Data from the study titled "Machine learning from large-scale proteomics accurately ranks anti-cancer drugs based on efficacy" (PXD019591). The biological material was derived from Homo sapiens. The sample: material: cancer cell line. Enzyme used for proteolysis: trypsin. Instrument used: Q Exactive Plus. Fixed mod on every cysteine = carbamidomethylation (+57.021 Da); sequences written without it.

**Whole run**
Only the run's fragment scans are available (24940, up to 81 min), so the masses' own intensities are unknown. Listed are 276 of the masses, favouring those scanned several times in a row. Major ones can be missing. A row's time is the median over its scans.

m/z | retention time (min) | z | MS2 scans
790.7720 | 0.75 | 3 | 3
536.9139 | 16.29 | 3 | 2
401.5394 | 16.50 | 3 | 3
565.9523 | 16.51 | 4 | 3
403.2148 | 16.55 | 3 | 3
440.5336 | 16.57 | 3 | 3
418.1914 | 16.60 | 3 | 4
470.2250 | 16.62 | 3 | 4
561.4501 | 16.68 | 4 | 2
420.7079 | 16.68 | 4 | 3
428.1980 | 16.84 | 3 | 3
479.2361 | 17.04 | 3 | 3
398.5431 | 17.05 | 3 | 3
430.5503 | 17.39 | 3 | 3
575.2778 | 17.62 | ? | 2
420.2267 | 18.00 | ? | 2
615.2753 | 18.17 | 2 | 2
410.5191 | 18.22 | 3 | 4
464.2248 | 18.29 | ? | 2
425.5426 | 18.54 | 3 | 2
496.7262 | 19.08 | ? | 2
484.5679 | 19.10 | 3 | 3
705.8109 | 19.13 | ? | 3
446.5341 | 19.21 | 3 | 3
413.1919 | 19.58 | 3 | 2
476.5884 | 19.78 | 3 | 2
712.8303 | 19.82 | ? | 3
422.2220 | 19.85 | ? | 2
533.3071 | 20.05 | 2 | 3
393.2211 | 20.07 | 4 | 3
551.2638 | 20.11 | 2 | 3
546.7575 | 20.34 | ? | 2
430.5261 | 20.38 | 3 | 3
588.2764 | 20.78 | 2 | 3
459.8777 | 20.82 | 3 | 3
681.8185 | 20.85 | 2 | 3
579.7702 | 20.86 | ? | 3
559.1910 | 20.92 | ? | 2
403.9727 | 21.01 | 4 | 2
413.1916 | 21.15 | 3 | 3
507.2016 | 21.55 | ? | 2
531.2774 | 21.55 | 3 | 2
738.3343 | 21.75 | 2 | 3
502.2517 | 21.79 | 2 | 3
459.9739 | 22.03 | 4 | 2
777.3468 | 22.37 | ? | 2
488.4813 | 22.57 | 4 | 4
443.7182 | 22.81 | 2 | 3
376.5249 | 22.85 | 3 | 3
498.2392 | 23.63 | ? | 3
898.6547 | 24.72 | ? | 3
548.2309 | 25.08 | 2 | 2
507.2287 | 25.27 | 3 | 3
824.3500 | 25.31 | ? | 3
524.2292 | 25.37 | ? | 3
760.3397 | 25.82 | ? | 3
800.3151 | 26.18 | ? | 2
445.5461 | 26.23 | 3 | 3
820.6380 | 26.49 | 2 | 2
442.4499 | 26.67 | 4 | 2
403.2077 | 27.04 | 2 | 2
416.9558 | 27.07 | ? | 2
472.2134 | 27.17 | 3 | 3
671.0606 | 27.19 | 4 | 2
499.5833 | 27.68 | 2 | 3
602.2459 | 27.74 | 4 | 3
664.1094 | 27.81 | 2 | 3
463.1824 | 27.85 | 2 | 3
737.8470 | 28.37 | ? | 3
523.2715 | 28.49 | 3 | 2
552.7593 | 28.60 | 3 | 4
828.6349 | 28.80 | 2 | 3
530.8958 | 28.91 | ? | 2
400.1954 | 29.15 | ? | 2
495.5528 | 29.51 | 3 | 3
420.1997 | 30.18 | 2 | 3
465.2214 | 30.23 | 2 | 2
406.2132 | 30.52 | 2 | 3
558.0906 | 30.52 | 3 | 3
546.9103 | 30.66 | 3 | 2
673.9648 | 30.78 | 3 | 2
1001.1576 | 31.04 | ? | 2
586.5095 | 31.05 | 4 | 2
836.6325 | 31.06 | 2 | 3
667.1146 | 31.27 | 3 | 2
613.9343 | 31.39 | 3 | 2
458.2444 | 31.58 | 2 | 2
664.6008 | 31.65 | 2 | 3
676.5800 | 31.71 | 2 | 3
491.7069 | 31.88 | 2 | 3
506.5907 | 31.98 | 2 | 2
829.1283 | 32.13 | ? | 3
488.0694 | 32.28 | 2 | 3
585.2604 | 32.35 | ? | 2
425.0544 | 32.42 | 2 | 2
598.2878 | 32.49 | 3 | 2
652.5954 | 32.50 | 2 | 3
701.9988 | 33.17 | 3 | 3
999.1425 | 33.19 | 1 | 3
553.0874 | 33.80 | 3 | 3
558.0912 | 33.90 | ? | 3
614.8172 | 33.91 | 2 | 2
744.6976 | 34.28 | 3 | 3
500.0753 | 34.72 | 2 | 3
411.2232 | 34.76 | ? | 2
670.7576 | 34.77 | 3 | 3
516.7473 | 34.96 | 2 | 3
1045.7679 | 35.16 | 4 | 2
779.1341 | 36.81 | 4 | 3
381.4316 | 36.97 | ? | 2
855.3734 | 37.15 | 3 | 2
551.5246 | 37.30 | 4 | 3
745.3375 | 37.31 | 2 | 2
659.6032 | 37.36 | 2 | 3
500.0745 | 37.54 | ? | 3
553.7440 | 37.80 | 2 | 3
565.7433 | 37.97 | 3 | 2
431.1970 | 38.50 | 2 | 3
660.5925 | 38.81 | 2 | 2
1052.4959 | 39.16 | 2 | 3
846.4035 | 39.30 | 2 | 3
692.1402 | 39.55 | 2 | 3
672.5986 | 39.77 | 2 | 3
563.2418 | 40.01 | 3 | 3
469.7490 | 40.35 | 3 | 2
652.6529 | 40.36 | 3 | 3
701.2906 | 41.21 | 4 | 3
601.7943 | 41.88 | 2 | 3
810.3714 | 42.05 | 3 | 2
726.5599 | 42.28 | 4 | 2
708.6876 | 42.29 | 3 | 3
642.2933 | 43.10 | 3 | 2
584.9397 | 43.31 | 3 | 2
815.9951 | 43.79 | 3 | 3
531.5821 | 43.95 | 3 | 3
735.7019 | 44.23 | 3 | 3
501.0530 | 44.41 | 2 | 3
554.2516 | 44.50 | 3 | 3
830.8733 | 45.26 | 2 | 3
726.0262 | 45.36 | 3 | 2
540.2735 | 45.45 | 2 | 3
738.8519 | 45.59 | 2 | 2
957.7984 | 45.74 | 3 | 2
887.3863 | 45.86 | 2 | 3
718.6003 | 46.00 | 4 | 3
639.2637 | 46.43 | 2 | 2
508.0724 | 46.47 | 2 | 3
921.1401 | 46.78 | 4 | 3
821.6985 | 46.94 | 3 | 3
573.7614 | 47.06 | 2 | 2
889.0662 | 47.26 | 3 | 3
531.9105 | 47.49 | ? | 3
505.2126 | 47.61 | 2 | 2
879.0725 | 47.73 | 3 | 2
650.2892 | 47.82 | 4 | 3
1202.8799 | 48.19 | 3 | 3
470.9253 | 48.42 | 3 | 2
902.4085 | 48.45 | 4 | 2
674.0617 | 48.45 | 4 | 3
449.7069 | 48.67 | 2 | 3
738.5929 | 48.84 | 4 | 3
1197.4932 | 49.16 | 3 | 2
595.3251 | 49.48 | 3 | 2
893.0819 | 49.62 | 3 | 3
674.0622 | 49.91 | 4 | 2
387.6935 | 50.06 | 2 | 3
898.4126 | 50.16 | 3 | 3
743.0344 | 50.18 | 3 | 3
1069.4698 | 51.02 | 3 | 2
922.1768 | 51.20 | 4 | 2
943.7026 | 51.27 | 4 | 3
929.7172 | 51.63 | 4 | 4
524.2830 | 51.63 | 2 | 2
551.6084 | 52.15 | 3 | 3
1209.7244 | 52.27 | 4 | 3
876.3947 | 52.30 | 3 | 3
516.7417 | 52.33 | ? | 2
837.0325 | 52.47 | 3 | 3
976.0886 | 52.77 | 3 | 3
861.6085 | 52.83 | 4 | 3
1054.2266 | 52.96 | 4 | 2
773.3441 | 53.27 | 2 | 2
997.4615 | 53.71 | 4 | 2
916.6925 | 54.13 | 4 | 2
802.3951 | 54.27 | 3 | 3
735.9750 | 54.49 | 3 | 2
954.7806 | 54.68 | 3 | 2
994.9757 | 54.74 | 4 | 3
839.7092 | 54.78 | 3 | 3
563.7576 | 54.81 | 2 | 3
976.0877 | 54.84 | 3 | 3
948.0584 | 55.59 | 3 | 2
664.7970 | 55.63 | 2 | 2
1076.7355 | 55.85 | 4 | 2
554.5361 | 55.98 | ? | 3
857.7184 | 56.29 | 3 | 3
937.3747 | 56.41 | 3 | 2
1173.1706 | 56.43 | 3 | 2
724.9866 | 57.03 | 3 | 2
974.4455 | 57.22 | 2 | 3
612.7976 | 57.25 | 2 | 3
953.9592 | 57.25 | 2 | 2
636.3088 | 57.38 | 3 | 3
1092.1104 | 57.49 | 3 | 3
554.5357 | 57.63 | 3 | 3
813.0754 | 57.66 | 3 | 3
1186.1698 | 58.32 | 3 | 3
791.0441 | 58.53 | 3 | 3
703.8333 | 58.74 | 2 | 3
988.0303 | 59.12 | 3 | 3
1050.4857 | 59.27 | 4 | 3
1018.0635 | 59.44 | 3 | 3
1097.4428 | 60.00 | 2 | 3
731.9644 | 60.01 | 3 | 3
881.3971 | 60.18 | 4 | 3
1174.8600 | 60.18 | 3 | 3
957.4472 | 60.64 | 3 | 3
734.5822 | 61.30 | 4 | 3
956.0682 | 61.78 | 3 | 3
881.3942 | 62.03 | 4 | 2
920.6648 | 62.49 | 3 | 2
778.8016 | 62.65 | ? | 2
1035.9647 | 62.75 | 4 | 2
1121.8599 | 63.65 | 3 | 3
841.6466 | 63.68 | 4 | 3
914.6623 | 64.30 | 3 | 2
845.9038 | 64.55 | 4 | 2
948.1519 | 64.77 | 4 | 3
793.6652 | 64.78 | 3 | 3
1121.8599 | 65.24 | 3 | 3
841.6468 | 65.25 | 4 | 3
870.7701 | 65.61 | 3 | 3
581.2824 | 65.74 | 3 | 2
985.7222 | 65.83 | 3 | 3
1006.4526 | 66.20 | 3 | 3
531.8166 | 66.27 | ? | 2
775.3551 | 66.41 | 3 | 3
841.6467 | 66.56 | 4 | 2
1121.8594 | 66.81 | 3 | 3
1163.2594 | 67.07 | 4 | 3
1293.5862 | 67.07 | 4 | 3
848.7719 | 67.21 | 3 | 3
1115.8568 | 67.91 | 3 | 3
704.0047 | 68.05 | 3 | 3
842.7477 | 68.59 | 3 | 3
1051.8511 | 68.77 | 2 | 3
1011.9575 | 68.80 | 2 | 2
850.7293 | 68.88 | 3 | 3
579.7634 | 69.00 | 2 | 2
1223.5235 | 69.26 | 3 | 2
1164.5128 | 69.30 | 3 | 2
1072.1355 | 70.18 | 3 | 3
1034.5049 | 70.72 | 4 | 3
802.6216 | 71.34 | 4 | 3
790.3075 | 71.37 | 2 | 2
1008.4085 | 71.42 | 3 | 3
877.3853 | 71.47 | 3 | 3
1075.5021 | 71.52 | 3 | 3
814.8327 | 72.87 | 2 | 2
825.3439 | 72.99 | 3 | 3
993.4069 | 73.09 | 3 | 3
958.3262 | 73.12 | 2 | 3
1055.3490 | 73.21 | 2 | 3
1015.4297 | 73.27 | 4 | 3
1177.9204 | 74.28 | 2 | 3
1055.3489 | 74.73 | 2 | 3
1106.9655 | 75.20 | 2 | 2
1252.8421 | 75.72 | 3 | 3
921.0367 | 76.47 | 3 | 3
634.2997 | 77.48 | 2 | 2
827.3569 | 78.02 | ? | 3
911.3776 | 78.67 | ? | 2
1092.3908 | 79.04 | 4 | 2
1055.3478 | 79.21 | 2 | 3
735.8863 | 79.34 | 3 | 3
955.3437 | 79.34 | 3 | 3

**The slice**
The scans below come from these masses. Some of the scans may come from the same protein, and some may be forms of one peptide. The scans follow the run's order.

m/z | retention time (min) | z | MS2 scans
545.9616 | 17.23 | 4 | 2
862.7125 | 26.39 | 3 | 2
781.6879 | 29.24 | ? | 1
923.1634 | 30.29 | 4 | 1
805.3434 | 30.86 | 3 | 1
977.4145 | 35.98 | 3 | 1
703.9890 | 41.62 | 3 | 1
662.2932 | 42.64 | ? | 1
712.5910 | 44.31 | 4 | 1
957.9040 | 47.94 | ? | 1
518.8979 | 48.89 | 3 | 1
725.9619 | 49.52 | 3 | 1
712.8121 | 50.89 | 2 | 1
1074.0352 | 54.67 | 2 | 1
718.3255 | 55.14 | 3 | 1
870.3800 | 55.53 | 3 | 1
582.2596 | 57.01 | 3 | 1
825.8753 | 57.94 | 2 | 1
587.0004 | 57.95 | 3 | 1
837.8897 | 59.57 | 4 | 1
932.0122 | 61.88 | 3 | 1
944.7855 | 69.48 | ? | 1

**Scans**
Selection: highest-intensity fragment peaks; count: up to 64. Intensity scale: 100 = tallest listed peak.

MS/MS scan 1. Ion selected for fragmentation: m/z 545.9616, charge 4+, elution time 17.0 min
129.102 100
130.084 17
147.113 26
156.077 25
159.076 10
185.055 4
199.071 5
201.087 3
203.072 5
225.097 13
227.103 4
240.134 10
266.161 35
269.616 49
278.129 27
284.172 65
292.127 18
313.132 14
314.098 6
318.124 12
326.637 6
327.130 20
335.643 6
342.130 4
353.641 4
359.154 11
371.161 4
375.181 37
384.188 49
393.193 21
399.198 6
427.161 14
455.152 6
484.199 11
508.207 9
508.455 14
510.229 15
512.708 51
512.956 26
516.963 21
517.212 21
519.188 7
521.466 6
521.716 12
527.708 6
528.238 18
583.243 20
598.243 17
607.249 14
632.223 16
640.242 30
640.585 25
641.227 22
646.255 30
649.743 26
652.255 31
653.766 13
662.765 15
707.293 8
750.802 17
Best hit: KDDSHSAEDS(ph)EDEKEDHK (almost certain)
From: Nuclear ubiquitous casein and cyclin-dependent kinase substrate 1 (NUCKS1, Q9H1E3)
Peak identities:
mz,ion
129.102,y1-H2O+
284.172,y2+
384.188,y6-H2O++
266.161,y2-H2O+
649.743,b12-H3PO4++
147.113,y1+
393.193,y6++
583.243,b5+
327.130,b6-NH3++
528.238,y4+
292.127,b5++
750.802,y13-H3PO4++
130.084,y1-NH3+
510.229,y4-H2O+
607.249,y10-H3PO4++
521.716,precursor-H3PO4++++ isotope
359.154,b3+
707.293,y12-H3PO4++
521.466,precursor-H3PO4++++
455.152,DDSH internal
527.708,b10-H3PO4++
335.643,b6++
326.637,b6-H2O++
399.198,y3+
342.130,b3-NH3+
227.103,b2-NH3+
371.161,b7++

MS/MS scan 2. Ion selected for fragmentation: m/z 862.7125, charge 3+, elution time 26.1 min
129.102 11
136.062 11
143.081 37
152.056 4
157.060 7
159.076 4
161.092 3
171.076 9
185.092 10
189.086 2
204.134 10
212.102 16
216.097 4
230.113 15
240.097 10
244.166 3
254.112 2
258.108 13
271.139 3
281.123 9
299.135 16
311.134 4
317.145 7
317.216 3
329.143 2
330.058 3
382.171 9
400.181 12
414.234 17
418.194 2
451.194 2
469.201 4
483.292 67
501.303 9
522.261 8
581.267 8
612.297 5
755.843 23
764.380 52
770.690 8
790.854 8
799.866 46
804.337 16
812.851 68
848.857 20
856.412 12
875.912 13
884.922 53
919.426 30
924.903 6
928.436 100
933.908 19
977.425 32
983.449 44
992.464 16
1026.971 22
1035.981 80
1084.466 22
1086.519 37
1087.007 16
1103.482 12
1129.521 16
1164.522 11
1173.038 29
Best hit: AASSTSQSGLSNSSHNCSNKPS(ph)IGK (highly likely) / AASSTSQSGLSNSSHNCS(ph)NKPSIGK (less likely)
Localization is not certain.
From: Hyccin (HYCC1, Q9BYI3)
Peak identities, taking the likeliest candidate:
mz,ion
928.436,y18-H3PO4++
1035.981,y20-H3PO4++
483.292,y5-H3PO4+
884.922,y17-H3PO4++
799.866,y15-H3PO4++
143.081,b2+
977.425,y18++
848.857,y15++
933.908,y17++
212.102,b3-H2O+
992.464,y19-H3PO4++
299.135,b4-H2O+
230.113,b3+
400.181,b5-H2O+
856.412,y16-H3PO4++
129.102,y1-H2O+
204.134,y2+
171.076,ST-H2O internal
581.267,y5+
317.145,b4+
924.903,y17-H2O++
612.297,y11-H3PO4++
159.076,AS internal
216.097,SQ internal
161.092,ST-CO internal
317.216,y3+
189.086,ST internal
418.194,b5+

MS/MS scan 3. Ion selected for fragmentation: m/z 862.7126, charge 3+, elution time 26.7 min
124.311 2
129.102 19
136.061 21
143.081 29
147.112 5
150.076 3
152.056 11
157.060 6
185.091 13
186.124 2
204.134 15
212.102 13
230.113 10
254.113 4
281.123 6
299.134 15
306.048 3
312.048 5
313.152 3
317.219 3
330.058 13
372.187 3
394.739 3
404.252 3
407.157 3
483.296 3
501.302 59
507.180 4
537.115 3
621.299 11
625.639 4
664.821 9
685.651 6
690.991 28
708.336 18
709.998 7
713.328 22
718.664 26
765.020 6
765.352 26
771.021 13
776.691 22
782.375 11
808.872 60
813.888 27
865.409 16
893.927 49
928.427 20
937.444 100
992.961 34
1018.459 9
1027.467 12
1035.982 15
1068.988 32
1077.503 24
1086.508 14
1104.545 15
The same precursor as scan 2. A modification may sit on another residue here, which would move the fragments between the two sites. The peaks in common include scan 2's b2+, b3+, y2+ and y3+.
Best hit: AASSTS(ph)QSGLSNSSHNCSNKPSIGK (highly likely) / AASSTSQS(ph)GLSNSSHNCSNKPSIGK (less likely)
Localization is not certain.
From: Hyccin (HYCC1, Q9BYI3)
Peak identities, taking the likeliest candidate:
mz,ion
937.444,y18++
808.872,y15++
501.302,y5+
893.927,y17++
992.961,y19-NH3++
143.081,b2+
765.352,y14++
928.427,y18-H2O++
129.102,y1-H2O+
708.336,y13++
865.409,y16++
299.134,b4-H2O+
204.134,y2+
1104.545,y10+
1035.982,y20-H3PO4++
1086.508,y21-H3PO4++
185.091,PS internal
212.102,b3-H2O+
621.299,y11++
230.113,b3+
664.821,y12++
147.112,y1+
372.187,GLSN internal
483.296,y5-H2O+
317.219,y3+
404.252,y4+
186.124,y2-H2O+

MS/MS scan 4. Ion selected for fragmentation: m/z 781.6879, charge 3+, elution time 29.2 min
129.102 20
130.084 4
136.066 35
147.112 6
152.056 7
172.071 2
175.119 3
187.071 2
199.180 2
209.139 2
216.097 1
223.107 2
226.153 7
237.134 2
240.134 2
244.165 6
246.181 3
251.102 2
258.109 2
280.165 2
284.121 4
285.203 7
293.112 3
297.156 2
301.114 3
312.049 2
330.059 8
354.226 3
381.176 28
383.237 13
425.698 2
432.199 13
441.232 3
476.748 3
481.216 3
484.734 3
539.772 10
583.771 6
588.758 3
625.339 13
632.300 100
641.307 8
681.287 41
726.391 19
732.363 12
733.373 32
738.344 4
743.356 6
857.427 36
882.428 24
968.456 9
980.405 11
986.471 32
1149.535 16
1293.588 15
Best hit: RKS(ph)QVNGEAGSYEMTNQHVK (almost certain)
From: CTD small phosphatase-like protein 2 (CTDSPL2, Q05D32)
Peak identities:
mz,ion
857.427,y7+
986.471,y8+
129.102,y1-H2O+
726.391,y6+
1149.535,y9+
1293.588,y11+
383.237,y3+
625.339,y5+
968.456,y8-H2O+
285.203,b2+
147.112,y1+
130.084,y1-NH3+
484.734,y8-H2O++
588.758,b11-H2O++
301.114,NGE internal
441.232,b8-H3PO4++
481.216,b8-H2O++
476.748,b9-H3PO4++
246.181,y2+
354.226,b3-H3PO4+
258.109,GEA internal
425.698,b7++
216.097,AGS internal

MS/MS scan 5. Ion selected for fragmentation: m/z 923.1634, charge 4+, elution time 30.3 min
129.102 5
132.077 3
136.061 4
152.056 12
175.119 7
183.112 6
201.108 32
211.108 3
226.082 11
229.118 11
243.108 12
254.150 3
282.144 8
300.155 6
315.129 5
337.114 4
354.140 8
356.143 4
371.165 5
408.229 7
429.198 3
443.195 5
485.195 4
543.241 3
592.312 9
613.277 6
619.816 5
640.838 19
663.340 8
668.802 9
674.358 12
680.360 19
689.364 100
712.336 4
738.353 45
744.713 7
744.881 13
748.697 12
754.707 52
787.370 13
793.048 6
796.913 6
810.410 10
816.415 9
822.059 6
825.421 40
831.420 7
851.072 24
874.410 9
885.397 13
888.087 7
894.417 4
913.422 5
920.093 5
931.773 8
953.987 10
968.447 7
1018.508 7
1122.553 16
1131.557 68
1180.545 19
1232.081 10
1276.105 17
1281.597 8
Best hit: EVAENQQNQSSDPEEEKGSQPPPAAES(ph)QSSLRR (less likely) / EVAENQQNQSSDPEEEKGSQPPPAAESQSS(ph)LRR (less likely) / EVAENQQNQSSDPEEEKGSQPPPAAESQS(ph)SLRR (less likely)
Localization is not certain.
From: Band 4.1-like protein 2 (EPB41L2, O43491)
Peak identities, taking the likeliest candidate:
mz,ion
689.364,y13-H3PO4++
1131.557,y21-H3PO4++
738.353,y13++
825.421,y16-H3PO4++
640.838,y12-H3PO4++
1180.545,y21++
1276.105,y24-H3PO4++
787.370,y21+++
243.108,NQ internal
229.118,b2+
953.987,y18-H3PO4++
592.312,y11-H3PO4++
874.410,y16++
1281.597,y11+
282.144,b3-H2O+
175.119,y1+
1018.508,y19-H3PO4++
408.229,y7-H3PO4++
796.913,y15-H3PO4++
300.155,b3+
315.129,AEN internal
371.165,NQQ internal
913.422,y7+
356.143,PEE internal
429.198,b4+
211.108,b2-H2O+
543.241,b5+

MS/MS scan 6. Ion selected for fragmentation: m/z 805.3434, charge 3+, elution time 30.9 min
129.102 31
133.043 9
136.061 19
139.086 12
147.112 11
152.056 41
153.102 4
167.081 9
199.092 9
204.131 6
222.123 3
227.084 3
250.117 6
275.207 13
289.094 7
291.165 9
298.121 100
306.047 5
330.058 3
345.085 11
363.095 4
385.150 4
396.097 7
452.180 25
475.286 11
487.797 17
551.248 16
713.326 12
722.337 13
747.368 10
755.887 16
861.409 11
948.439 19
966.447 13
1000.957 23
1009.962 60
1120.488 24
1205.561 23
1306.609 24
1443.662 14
Best hit: S(ph)PMSTNSSVHTGSDVEQDAEKK (highly likely)
From: MYND-type zinc finger-containing chromatin reader ZMYND8 (ZMYND8, Q9ULU4)
Peak identities:
mz,ion
298.121,b3-H3PO4+
1009.962,y19++
129.102,y1-H2O+
1306.609,y12+
1000.957,y19-H2O++
1205.561,y11+
1443.662,y13+
275.207,y2+
722.337,y13++
966.447,y18++
713.326,y13-H2O++
475.286,y4+
147.112,y1+
167.081,b2-H3PO4+
396.097,b3+
385.150,b4-H3PO4+

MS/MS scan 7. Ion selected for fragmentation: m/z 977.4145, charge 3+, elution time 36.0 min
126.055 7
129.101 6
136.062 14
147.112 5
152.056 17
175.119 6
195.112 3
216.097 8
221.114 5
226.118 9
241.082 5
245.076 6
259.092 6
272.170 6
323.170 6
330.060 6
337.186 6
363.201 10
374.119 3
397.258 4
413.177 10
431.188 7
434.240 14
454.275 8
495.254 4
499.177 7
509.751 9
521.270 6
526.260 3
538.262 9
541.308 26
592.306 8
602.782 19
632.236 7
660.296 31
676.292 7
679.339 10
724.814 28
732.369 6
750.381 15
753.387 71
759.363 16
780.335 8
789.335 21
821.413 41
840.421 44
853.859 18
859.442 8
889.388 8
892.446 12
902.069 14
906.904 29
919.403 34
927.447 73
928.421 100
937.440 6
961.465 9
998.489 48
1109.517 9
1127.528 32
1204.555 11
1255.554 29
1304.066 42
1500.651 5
Best hit: GAPPPAAS(ph)ASAAASGGEDEEEASSPDSGHLK (about even) / GAPPPAASASAAAS(ph)GGEDEEEASSPDSGHLK (less likely) / GAPPPAASAS(ph)AAASGGEDEEEASSPDSGHLK (less likely)
Localization is not certain.
From: Zinc finger protein 367 (ZNF367, Q7RTV3)
Peak identities, taking the likeliest candidate:
mz,ion
927.447,y9+
753.387,y7+
998.489,y10+
840.421,y8+
1304.066,y28-H3PO4++
1127.528,y11+
1255.554,y27-H3PO4++
541.308,y5+
434.240,PPPAA internal
363.201,APPP internal
1109.517,y11-H2O+
226.118,b3+
454.275,y4+
216.097,ASG internal
337.186,PPAA internal
129.101,y1-H2O+
323.170,b4+
147.112,y1+
1500.651,y14+
397.258,y3+
374.119,EDE internal

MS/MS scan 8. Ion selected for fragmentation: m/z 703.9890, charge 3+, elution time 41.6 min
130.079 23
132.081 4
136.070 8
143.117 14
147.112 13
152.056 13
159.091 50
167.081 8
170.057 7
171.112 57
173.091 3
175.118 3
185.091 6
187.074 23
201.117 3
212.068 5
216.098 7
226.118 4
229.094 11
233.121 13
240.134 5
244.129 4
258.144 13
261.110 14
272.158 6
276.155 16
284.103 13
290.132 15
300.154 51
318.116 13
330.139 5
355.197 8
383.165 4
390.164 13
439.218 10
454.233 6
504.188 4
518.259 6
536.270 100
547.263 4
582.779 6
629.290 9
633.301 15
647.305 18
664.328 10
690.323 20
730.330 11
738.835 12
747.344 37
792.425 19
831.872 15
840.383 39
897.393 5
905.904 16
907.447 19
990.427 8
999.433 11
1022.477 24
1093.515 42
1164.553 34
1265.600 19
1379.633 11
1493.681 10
Best hit: LGEMWNNTAADDKQPYEK (almost certain)
From: High mobility group protein B1 (HMGB1, P09429)
Peak identities:
mz,ion
536.270,y4+
171.112,b2+
300.154,b3+
159.091,imm W
1093.515,y9+
840.383,y14++
747.344,y13++
1164.553,y10+
1022.477,y8+
690.323,y12++
907.447,y7+
1265.600,y11+
792.425,y6+
647.305,y5-NH3+
905.904,y15++
276.155,y2+
633.301,y11++
831.872,y14-NH3++
143.117,a2+
147.112,y1+
390.164,PYE internal
258.144,y2-H2O+
738.835,y13-NH3++
999.433,b9-H2O+
229.094,NN internal
1379.633,y12+
1493.681,y13+
664.328,y5+
439.218,y3+
990.427,y17-NH3++
216.098,NT internal
454.233,y7++
582.779,y10++
272.158,a3+
518.259,y4-H2O+
897.393,y15-NH3++
330.139,NNT internal
547.263,y9++
504.188,GEMW internal
244.129,DK internal
226.118,QP internal
173.091,TA internal

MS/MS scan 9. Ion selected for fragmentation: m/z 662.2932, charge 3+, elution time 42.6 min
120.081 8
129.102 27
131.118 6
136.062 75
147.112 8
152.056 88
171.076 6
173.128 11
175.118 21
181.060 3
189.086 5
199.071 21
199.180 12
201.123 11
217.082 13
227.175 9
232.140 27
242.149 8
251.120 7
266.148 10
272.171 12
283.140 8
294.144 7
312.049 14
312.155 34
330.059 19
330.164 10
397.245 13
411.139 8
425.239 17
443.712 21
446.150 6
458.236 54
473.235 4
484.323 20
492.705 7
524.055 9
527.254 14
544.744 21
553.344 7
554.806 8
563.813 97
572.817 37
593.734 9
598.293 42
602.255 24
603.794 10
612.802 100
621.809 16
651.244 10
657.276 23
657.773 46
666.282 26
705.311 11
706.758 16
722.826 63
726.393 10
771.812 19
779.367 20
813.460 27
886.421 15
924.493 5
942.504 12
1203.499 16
Best hit: ESLLLQDSDCKAS(ph)PEGR (almost certain)
From: ETS domain-containing protein Elk-3 (ELK3, P41970)
Peak identities:
mz,ion
722.826,y13-H3PO4++
458.236,y4+
598.293,y6-H3PO4+
312.155,b3-H2O+
232.140,y2+
666.282,y12-H3PO4++
602.255,y11-H3PO4++
199.071,b2-H2O+
175.118,y1+
544.744,y10-H3PO4++
443.712,y8-H3PO4++
779.367,y14-H3PO4++
771.812,y13++
425.239,b4-H2O+
1203.499,y11-H3PO4+
706.758,y12-NH3++
886.421,y8-H3PO4+
527.254,y5-H3PO4+
217.082,b2+
330.164,b3+
651.244,y11++
726.393,y7-H3PO4+
593.734,y10++
492.705,y8++
446.150,QDSD internal
189.086,a2+

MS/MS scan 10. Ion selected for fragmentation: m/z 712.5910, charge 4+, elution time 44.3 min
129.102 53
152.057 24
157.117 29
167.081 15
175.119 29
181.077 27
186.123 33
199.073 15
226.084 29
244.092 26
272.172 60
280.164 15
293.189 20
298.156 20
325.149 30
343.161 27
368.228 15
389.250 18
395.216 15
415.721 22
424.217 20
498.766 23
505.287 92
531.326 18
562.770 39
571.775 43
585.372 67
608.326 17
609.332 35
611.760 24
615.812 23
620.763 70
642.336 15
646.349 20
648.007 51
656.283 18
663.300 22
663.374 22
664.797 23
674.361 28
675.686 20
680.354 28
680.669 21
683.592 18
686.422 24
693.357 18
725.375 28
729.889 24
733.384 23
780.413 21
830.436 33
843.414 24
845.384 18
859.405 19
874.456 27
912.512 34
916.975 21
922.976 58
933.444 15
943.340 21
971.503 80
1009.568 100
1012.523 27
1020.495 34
Best hit: QDVVGKT(ph)PPSTTVGSHS(ph)PPETPVLTR (highly likely) / QDVVGKT(ph)PPSTTVGS(ph)HSPPETPVLTR (less likely)
Localization is not certain.
From: MYND-type zinc finger-containing chromatin reader ZMYND8 (ZMYND8, Q9ULU4)
Peak identities, taking the likeliest candidate:
mz,ion
1009.568,y9+
505.287,y9++
971.503,y19-H3PO4++
585.372,y5+
922.976,y18-H3PO4++
609.332,b6-H2O+
912.512,y8+
1020.495,y19++
186.123,y3-H2O++
325.149,b3-H2O+
226.084,b2-H2O+
175.119,y1+
680.354,y13-H3PO4++
343.161,b3+
874.456,y17-H3PO4++
244.092,b2+
729.889,y14-H3PO4++
686.422,y6+
780.413,y15-H3PO4++
680.669,y19+++
293.189,y5++
424.217,b4-H2O+
389.250,y3+
608.326,y11-H3PO4++

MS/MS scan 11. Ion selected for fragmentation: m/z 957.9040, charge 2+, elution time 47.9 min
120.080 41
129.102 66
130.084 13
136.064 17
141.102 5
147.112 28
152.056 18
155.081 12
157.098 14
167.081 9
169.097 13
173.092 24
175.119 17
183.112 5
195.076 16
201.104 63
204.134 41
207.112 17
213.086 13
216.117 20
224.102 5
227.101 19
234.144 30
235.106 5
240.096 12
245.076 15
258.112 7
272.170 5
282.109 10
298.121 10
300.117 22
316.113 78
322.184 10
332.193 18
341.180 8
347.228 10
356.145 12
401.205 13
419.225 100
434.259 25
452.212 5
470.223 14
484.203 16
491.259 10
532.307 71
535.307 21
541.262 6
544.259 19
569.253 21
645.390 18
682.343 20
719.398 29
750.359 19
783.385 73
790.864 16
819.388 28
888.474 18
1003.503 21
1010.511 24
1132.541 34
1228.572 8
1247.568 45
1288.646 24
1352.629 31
Best hit: ETSFGS(ph)SENITM(ox)TSLSK (about even) / ETSFGSS(ph)ENITM(ox)TSLSK (less likely)
Localization is not certain.
From: Synergin gamma (SYNRG, Q9UMZ2)
Peak identities, taking the likeliest candidate:
mz,ion
783.385,y7+
129.102,y1-H2O+
120.080,imm F
1352.629,y13-H3PO4+
234.144,y2+
147.112,y1+
434.259,y4+
1010.511,y9+
300.117,b3-H2O+
535.307,y5+
682.343,y6+
750.359,y14-H3PO4++
130.084,y1-NH3+
213.086,b2-H2O+
347.228,y3+

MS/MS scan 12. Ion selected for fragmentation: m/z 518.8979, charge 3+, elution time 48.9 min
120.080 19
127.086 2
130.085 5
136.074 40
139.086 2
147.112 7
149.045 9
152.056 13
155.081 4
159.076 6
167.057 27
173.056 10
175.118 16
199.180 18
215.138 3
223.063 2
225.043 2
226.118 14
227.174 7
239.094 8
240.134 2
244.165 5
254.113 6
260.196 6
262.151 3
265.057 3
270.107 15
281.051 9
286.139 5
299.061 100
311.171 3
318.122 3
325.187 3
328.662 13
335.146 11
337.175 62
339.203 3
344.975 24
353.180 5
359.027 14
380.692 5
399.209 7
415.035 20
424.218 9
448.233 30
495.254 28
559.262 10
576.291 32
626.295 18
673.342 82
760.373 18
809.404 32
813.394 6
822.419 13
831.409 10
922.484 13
Best hit: S(ph)PSVAAMASPQLCR (highly likely) / SPS(ph)VAAMASPQLCR (less likely)
Localization is not certain.
From: Isoform 2 of 3-mercaptopyruvate sulfurtransferase (MPST, P25325-2)
Peak identities, taking the likeliest candidate:
mz,ion
673.342,y5+
337.175,y5++
576.291,y4+
448.233,y3+
495.254,b6-H3PO4+
760.373,y6+
626.295,b7-H3PO4+
175.118,y1+
226.118,PQ internal
328.662,y5-NH3++
335.146,y2+
831.409,y7+
559.262,y4-NH3+
424.218,b5-H3PO4+
254.113,b3-H3PO4+
813.394,y7-H2O+
159.076,AS internal
380.692,y6++
353.180,b4-H3PO4+
339.203,PQL internal
318.122,y2-NH3+
265.057,b2+

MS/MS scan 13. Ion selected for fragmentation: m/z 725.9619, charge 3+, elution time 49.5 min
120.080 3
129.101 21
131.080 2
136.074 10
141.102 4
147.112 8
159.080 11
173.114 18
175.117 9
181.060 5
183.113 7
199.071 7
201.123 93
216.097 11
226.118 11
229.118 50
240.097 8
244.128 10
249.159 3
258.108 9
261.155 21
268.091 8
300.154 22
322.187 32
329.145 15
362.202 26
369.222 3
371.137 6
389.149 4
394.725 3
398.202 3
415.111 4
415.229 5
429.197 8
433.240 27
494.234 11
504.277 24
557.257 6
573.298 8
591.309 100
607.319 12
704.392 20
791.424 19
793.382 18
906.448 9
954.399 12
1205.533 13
Best hit: DLAEQMANDS(ph)DDSISAATNK (almost certain)
From: Double-strand break repair protein MRE11 (MRE11, P49959)
Peak identities:
mz,ion
591.309,y6+
201.123,a2+
229.118,b2+
433.240,y4+
362.202,y3+
504.277,y5+
300.154,b3+
261.155,y2+
129.101,y1-H2O+
704.392,y7+
791.424,y8+
329.145,AEQ internal
1205.533,y12-H3PO4+
216.097,TN internal
244.128,y2-NH3+
906.448,y9+
258.108,EQ internal
240.097,EQ-H2O internal
573.298,y6-H2O+
147.112,y1+
429.197,b4+
557.257,b5+
371.137,EQM-H2O internal
415.229,y4-H2O+
389.149,EQM internal
131.080,y2++

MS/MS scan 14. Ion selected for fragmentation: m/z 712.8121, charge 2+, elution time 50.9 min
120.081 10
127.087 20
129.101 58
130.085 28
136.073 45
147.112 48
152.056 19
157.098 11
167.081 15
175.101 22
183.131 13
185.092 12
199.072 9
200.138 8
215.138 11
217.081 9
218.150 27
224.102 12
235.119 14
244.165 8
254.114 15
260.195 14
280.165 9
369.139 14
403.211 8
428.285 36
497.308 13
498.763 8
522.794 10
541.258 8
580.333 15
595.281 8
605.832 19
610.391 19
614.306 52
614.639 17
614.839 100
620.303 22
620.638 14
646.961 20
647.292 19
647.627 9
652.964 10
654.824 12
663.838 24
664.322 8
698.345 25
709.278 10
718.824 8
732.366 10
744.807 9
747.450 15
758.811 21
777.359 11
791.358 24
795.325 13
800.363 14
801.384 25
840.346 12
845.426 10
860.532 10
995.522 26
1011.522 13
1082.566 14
Best hit: SPS(ph)DLHIS(ph)PLAK (more likely than not) / S(ph)PSDLHIS(ph)PLAK (less likely)
Localization is not certain.
From: Protein Wiz (WIZ, O95785)
Peak identities, taking the likeliest candidate:
mz,ion
129.101,y1-H2O+
147.112,y1+
428.285,y4+
130.085,y1-NH3+
218.150,y2+
620.303,y11-H3PO4++
610.391,y6-H3PO4+
747.450,y7-H3PO4+
254.114,b3-H3PO4+
167.081,b2-H2O+
369.139,b4-H3PO4+
497.308,y5-H3PO4+
185.092,b2+
157.098,a2+
860.532,y8-H3PO4+
732.366,b7-H3PO4+
845.426,y7+
595.281,y5+
200.138,y2-H2O+

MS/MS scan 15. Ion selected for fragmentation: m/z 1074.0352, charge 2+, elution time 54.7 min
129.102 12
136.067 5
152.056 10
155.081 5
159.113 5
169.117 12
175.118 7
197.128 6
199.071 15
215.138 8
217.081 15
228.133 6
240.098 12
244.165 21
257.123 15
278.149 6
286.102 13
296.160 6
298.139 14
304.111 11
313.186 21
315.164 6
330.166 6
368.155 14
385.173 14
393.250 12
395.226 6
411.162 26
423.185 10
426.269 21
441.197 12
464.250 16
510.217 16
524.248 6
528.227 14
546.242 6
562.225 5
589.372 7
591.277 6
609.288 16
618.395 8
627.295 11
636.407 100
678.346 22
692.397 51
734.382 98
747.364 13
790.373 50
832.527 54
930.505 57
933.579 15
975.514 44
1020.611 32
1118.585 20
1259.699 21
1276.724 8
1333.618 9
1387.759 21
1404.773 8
Best hit: ELSESVQQQSTPVPLIS(ph)PK (almost certain)
From: MYND-type zinc finger-containing chromatin reader ZMYND8 (ZMYND8, Q9ULU4)
Peak identities:
mz,ion
636.407,y6-H3PO4+
734.382,y6+
930.505,y8+
832.527,y8-H3PO4+
1020.611,y10-H3PO4+
411.162,y3+
244.165,y2+
313.186,y3-H3PO4+
426.269,y4-H3PO4+
1118.585,y10+
933.579,y9-H3PO4+
257.123,QQ internal
199.071,SE-H2O internal
217.081,SE internal
528.227,b5-H2O+
286.102,SES-H2O internal
129.102,y1-H2O+
441.197,b4-H2O+
304.111,SES internal
627.295,b6-H2O+
1276.724,y12-H3PO4+
1404.773,y13-H3PO4+
215.138,a2+
395.226,TPVP internal
197.128,PV internal
524.248,y4+
546.242,b5+
315.164,SVQ internal
330.166,b3+
228.133,VQ internal

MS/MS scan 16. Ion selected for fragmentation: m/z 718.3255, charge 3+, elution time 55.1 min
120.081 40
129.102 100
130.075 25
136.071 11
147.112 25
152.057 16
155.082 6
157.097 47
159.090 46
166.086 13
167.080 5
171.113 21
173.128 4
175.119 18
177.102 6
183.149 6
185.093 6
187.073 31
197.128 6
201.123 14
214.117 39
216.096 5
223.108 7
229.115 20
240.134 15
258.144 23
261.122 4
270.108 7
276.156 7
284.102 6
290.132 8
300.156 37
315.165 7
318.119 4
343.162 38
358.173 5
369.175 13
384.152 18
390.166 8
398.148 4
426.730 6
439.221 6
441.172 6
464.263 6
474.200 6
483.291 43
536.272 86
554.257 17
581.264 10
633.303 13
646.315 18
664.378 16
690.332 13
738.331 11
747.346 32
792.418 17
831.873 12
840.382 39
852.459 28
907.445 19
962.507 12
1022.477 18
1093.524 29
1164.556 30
Against scan 8, the neutral mass is about 43.01 Da heavier. The peaks in common include that scan's y7+, y8+, y9+, y10+, y11++, y12++, y13++ and y14++. Moved by the same mass: scan 8's b2+ to 214.117, b3+ to 343.162.
Best hit: (carb)-LGEMWNNTAADDKQPYEK (highly likely)
From: High mobility group protein B1 (HMGB1, P09429)
Peak identities:
mz,ion
129.102,a1+
536.272,y4+
157.097,b1+
159.090,imm W
214.117,b2+
840.382,y14++
343.162,b3+
747.346,y13++
187.073,GE internal
1164.556,y10+
1093.524,y9+
147.112,y1+
258.144,y2-H2O+
907.445,y7+
1022.477,y8+
646.315,y5-H2O+
792.418,y6+
633.303,y11++
690.332,y12++
831.873,y14-NH3++
738.331,y13-H2O++
390.166,PYE internal
276.156,y2+
315.165,a3+
474.200,b4+
439.221,y3+
216.096,NT internal
358.173,NTAA internal
261.122,PY internal

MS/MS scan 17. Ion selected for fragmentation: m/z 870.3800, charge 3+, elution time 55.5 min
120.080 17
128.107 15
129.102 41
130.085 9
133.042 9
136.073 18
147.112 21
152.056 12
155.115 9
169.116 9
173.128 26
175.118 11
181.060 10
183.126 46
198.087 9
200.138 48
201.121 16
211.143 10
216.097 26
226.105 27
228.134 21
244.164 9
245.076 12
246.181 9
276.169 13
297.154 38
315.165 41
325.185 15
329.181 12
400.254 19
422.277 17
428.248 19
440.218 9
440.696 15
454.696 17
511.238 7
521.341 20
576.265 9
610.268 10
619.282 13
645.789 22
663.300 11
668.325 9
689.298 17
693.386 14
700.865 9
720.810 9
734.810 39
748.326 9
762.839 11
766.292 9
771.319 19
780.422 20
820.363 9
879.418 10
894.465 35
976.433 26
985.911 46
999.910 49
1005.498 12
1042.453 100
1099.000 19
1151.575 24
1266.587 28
Best hit: VTNIIS(ph)FDDEEDEQNSGDVFKK (almost certain)
From: Sorting nexin-29 (SNX29, Q8TEQ0)
Peak identities:
mz,ion
1042.453,y18-H3PO4++
200.138,NI-CO internal
985.911,y17-H3PO4++
129.102,y1-H2O+
315.165,b3+
297.154,b3-H2O+
894.465,y8+
1266.587,y11+
216.097,TN internal
173.128,a2+
1151.575,y10+
228.134,NI internal
147.112,y1+
780.422,y7+
521.341,y4+
428.248,b4+
1099.000,y19-H3PO4++
400.254,a4+
120.080,imm F
422.277,y3+
201.121,b2+
693.386,y6+
276.169,FK internal
245.076,DE internal
1005.498,y9-NH3+
329.181,TNI internal
762.839,y13++
130.085,y1-NH3+
198.087,TN-H2O internal
820.363,y14++

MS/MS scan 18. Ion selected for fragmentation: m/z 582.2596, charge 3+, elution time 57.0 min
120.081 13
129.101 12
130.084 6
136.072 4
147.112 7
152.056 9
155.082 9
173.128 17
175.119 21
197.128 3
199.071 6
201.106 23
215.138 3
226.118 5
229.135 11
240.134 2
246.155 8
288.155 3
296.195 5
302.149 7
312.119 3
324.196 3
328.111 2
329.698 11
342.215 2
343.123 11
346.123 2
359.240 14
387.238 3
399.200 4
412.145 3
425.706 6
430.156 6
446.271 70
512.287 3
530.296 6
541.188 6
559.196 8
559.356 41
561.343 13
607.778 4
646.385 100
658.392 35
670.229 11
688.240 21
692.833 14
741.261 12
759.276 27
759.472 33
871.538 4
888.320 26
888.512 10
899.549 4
Best hit: S(ph)GSESEEAELSLSLAR (about even) / SGS(ph)ESEEAELSLSLAR (less likely) / SGSES(ph)EEAELSLSLAR (less likely)
Localization is not certain.
From: LysM and putative peptidoglycan-binding domain-containing protein 2 (LYSMD2, Q8IV50)
Peak identities, taking the likeliest candidate:
mz,ion
646.385,y6+
446.271,y4+
559.356,y5+
759.472,y7+
759.276,b8-H3PO4+
888.320,b9-H3PO4+
175.119,y1+
688.240,b7-H3PO4+
359.240,y3+
343.123,b4-H3PO4+
888.512,y8+
246.155,y2+
559.196,b6-H3PO4+
430.156,b5-H3PO4+
288.155,SLS internal
346.123,ESE internal
328.111,ESE-H2O internal
342.215,y3-NH3+

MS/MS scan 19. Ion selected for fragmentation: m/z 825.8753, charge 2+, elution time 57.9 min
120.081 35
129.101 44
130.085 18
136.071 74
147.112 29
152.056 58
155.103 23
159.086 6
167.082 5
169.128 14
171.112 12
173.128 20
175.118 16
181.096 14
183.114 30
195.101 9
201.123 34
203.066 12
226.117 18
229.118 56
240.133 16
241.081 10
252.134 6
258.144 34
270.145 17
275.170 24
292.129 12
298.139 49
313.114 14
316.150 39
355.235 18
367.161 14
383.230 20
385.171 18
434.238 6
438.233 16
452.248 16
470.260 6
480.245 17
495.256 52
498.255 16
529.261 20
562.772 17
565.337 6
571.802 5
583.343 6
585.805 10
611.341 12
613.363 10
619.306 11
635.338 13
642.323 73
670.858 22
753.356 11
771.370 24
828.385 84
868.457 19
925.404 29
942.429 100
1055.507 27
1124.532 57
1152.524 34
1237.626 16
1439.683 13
Best hit: IDSLS(ph)LNGEFGYQK (almost certain)
From: Sorting nexin-29 (SNX29, Q8TEQ0)
Peak identities:
mz,ion
942.429,y8+
828.385,y7+
642.323,y5+
1124.532,y10-H3PO4+
229.118,b2+
495.256,y4+
298.139,b3-H2O+
129.101,y1-H2O+
316.150,b3+
120.081,imm F
258.144,y2-NH3+
201.123,a2+
147.112,y1+
925.404,y8-NH3+
1055.507,y9+
275.170,y2+
771.370,y6+
130.085,y1-NH3+
562.772,y10-H3PO4++
498.255,b5-H3PO4+
1237.626,y11-H3PO4+
438.233,y3+
1439.683,y13-H3PO4+
203.066,DS internal
611.341,b6-H3PO4+
292.129,YQ internal
753.356,y6-H2O+

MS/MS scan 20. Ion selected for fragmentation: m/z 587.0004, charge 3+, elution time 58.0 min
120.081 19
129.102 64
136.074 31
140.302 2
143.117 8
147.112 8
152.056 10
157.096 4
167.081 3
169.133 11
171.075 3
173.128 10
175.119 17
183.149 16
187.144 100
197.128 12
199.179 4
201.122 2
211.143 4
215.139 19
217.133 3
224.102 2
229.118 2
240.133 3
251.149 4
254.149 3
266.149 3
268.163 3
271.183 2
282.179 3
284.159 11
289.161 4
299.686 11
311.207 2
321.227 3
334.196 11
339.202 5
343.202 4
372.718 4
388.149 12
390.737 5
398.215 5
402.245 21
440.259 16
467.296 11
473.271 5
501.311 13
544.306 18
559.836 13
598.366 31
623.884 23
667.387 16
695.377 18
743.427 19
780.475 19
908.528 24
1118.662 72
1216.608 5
Best hit: TLSIKPLGAIS(ph)PVLNR (almost certain)
From: PDZ domain-containing protein 8 (PDZD8, Q8NEN9)
Peak identities:
mz,ion
187.144,a2+
1118.662,y11-H3PO4+
598.366,y5+
908.528,y9-H3PO4+
623.884,y12-H3PO4++
402.245,y3+
780.475,y7-H3PO4+
215.139,b2+
175.119,y1+
667.387,y6-H3PO4+
183.149,PL-CO internal
559.836,y11-H3PO4++
501.311,y4+
197.128,b2-H2O+
299.686,y5++
284.159,b3-H2O+
334.196,y6-H3PO4++
173.128,LS-CO internal
339.202,PLGA internal
390.737,y7-H3PO4++
211.143,PL internal
289.161,y2+
268.163,PLG internal
201.122,LS internal

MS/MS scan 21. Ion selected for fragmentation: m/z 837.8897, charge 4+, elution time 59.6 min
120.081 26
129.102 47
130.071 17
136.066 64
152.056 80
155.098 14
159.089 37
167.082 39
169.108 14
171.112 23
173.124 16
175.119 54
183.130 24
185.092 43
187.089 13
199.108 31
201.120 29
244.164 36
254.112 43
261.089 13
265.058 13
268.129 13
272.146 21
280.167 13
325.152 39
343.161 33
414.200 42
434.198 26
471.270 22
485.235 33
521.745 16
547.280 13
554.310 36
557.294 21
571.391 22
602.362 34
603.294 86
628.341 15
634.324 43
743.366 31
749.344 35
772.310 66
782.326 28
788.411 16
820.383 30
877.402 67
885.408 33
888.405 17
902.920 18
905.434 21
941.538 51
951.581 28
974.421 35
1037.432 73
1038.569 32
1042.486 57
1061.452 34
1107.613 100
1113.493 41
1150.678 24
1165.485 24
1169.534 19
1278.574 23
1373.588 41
Best hit: RDPSSNDINGGMEPTPSTVSTPS(ph)PSADLLGLR (highly likely)
From: AP-2 complex subunit alpha-1 (AP2A1, O95782)
Peak identities:
mz,ion
1107.613,y11-H3PO4+
603.294,y11++
772.310,b7+
175.119,y1+
941.538,y9+
1113.493,b11+
1373.588,b13+
554.310,y11-H3PO4++
885.408,b8+
343.161,NDI internal
434.198,b8-H2O++
471.270,y9++
571.391,y5+

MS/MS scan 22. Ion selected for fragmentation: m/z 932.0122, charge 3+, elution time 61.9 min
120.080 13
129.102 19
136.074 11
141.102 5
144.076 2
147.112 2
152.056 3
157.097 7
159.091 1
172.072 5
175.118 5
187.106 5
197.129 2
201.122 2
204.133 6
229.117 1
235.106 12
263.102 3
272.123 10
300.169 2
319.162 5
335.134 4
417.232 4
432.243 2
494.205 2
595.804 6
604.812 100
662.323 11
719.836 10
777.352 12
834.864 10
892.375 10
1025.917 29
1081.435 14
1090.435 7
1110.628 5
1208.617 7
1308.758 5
Best hit: GVDFES(ph)S(ph)EDDDDDPFMNTSSLRR (highly likely)
From: Double-strand break repair protein MRE11 (MRE11, P49959)
Peak identities:
mz,ion
604.812,y10++
129.102,a2+
120.080,imm F
235.106,DF-CO internal
777.352,y13++
662.323,y11++
719.836,y12++
892.375,y15++
834.864,y14++
272.123,b3+
157.097,b2+
1208.617,y10+
595.804,y10-H2O++
175.118,y1+
417.232,y7++
263.102,DF internal
494.205,FMNT internal
201.122,SL internal

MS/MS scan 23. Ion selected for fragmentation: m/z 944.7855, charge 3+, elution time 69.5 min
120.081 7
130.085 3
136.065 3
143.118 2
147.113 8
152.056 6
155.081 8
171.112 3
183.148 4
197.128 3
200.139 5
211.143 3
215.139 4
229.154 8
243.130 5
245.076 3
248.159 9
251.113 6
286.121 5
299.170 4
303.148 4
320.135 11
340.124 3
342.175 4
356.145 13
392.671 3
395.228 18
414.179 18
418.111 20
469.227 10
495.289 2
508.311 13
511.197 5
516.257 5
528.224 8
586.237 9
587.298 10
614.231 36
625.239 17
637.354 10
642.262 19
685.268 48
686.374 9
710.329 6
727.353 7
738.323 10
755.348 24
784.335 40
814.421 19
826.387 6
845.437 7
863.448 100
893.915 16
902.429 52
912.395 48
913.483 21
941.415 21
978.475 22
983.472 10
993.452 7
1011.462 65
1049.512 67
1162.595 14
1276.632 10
Best hit: (ac)-AHS(ph)PVQSGLPGM(ox)QNLKADPEELFTK (highly likely)
From: a variant or close relative of Serine/threonine-protein kinase 26 (STK26, Q9P289)
Peak identities:
mz,ion
863.448,y7+
1049.512,y9+
614.231,b5+
978.475,y8+
418.111,b3+
642.262,b12-NH3++
395.228,y3+
356.145,PEE internal
508.311,y4+
320.135,b3-H3PO4+
637.354,y5+
469.227,PEEL internal
248.159,y2+
586.237,a5+
147.113,y1+
845.437,y7-H2O+
120.081,imm F
251.113,b2+
516.257,b5-H3PO4+
130.085,y1-NH3+

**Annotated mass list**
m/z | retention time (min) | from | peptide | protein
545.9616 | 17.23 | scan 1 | KDDSHSAEDS(ph)EDEKEDHK | NUCKS1
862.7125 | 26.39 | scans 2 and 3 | AASSTSQSGLSNSSHNCSNKPS(ph)IGK (site uncertain) | HYCC1
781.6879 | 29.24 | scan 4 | RKS(ph)QVNGEAGSYEMTNQHVK | CTDSPL2
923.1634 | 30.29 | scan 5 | EVAENQQNQSSDPEEEKGSQPPPAAES(ph)QSSLRR (site uncertain) | EPB41L2
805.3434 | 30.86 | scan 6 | S(ph)PMSTNSSVHTGSDVEQDAEKK | ZMYND8
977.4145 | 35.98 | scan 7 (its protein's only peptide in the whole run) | GAPPPAAS(ph)ASAAASGGEDEEEASSPDSGHLK (site uncertain) | ZNF367 (rests on one peptide)
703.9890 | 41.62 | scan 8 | LGEMWNNTAADDKQPYEK | HMGB1
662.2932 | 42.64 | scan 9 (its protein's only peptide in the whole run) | ESLLLQDSDCKAS(ph)PEGR | ELK3 (rests on one peptide)
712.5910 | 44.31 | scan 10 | QDVVGKT(ph)PPSTTVGSHS(ph)PPETPVLTR (site uncertain) | ZMYND8
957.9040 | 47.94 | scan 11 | ETSFGS(ph)SENITM(ox)TSLSK (site uncertain) | SYNRG
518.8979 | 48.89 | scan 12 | S(ph)PSVAAMASPQLCR (site uncertain) | MPST
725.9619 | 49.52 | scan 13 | DLAEQMANDS(ph)DDSISAATNK | MRE11
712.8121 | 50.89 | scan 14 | SPS(ph)DLHIS(ph)PLAK (site uncertain) | WIZ
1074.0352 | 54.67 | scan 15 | ELSESVQQQSTPVPLIS(ph)PK | ZMYND8
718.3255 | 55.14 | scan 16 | (carb)-LGEMWNNTAADDKQPYEK | HMGB1
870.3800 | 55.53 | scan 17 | VTNIIS(ph)FDDEEDEQNSGDVFKK | SNX29
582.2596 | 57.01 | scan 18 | S(ph)GSESEEAELSLSLAR (site uncertain) | LYSMD2
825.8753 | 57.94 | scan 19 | IDSLS(ph)LNGEFGYQK | SNX29
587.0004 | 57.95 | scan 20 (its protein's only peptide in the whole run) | TLSIKPLGAIS(ph)PVLNR | PDZD8 (rests on one peptide)
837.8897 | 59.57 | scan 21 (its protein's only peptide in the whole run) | RDPSSNDINGGMEPTPSTVSTPS(ph)PSADLLGLR | AP2A1 (rests on one peptide)
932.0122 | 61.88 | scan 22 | GVDFES(ph)S(ph)EDDDDDPFMNTSSLRR | MRE11
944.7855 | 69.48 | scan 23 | (ac)-AHS(ph)PVQSGLPGM(ox)QNLKADPEELFTK | a variant or close relative of STK26

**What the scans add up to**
- Scans 6, 10 and 15: 3 peptides of MYND-type zinc finger-containing chromatin reader ZMYND8 (ZMYND8, Q9ULU4). These scans cover residues 432-453, 531-549 and 740-765 of its 1186 residues.
- Scans 13 and 22: 2 peptides of Double-strand break repair protein MRE11 (MRE11, P49959). These scans cover residues 549-568 and 683-705 of its 708 residues.
- Scans 17 and 19: 2 peptides of Sorting nexin-29 (SNX29, Q8TEQ0). These scans cover residues 263-284 and 326-339 of its 813 residues.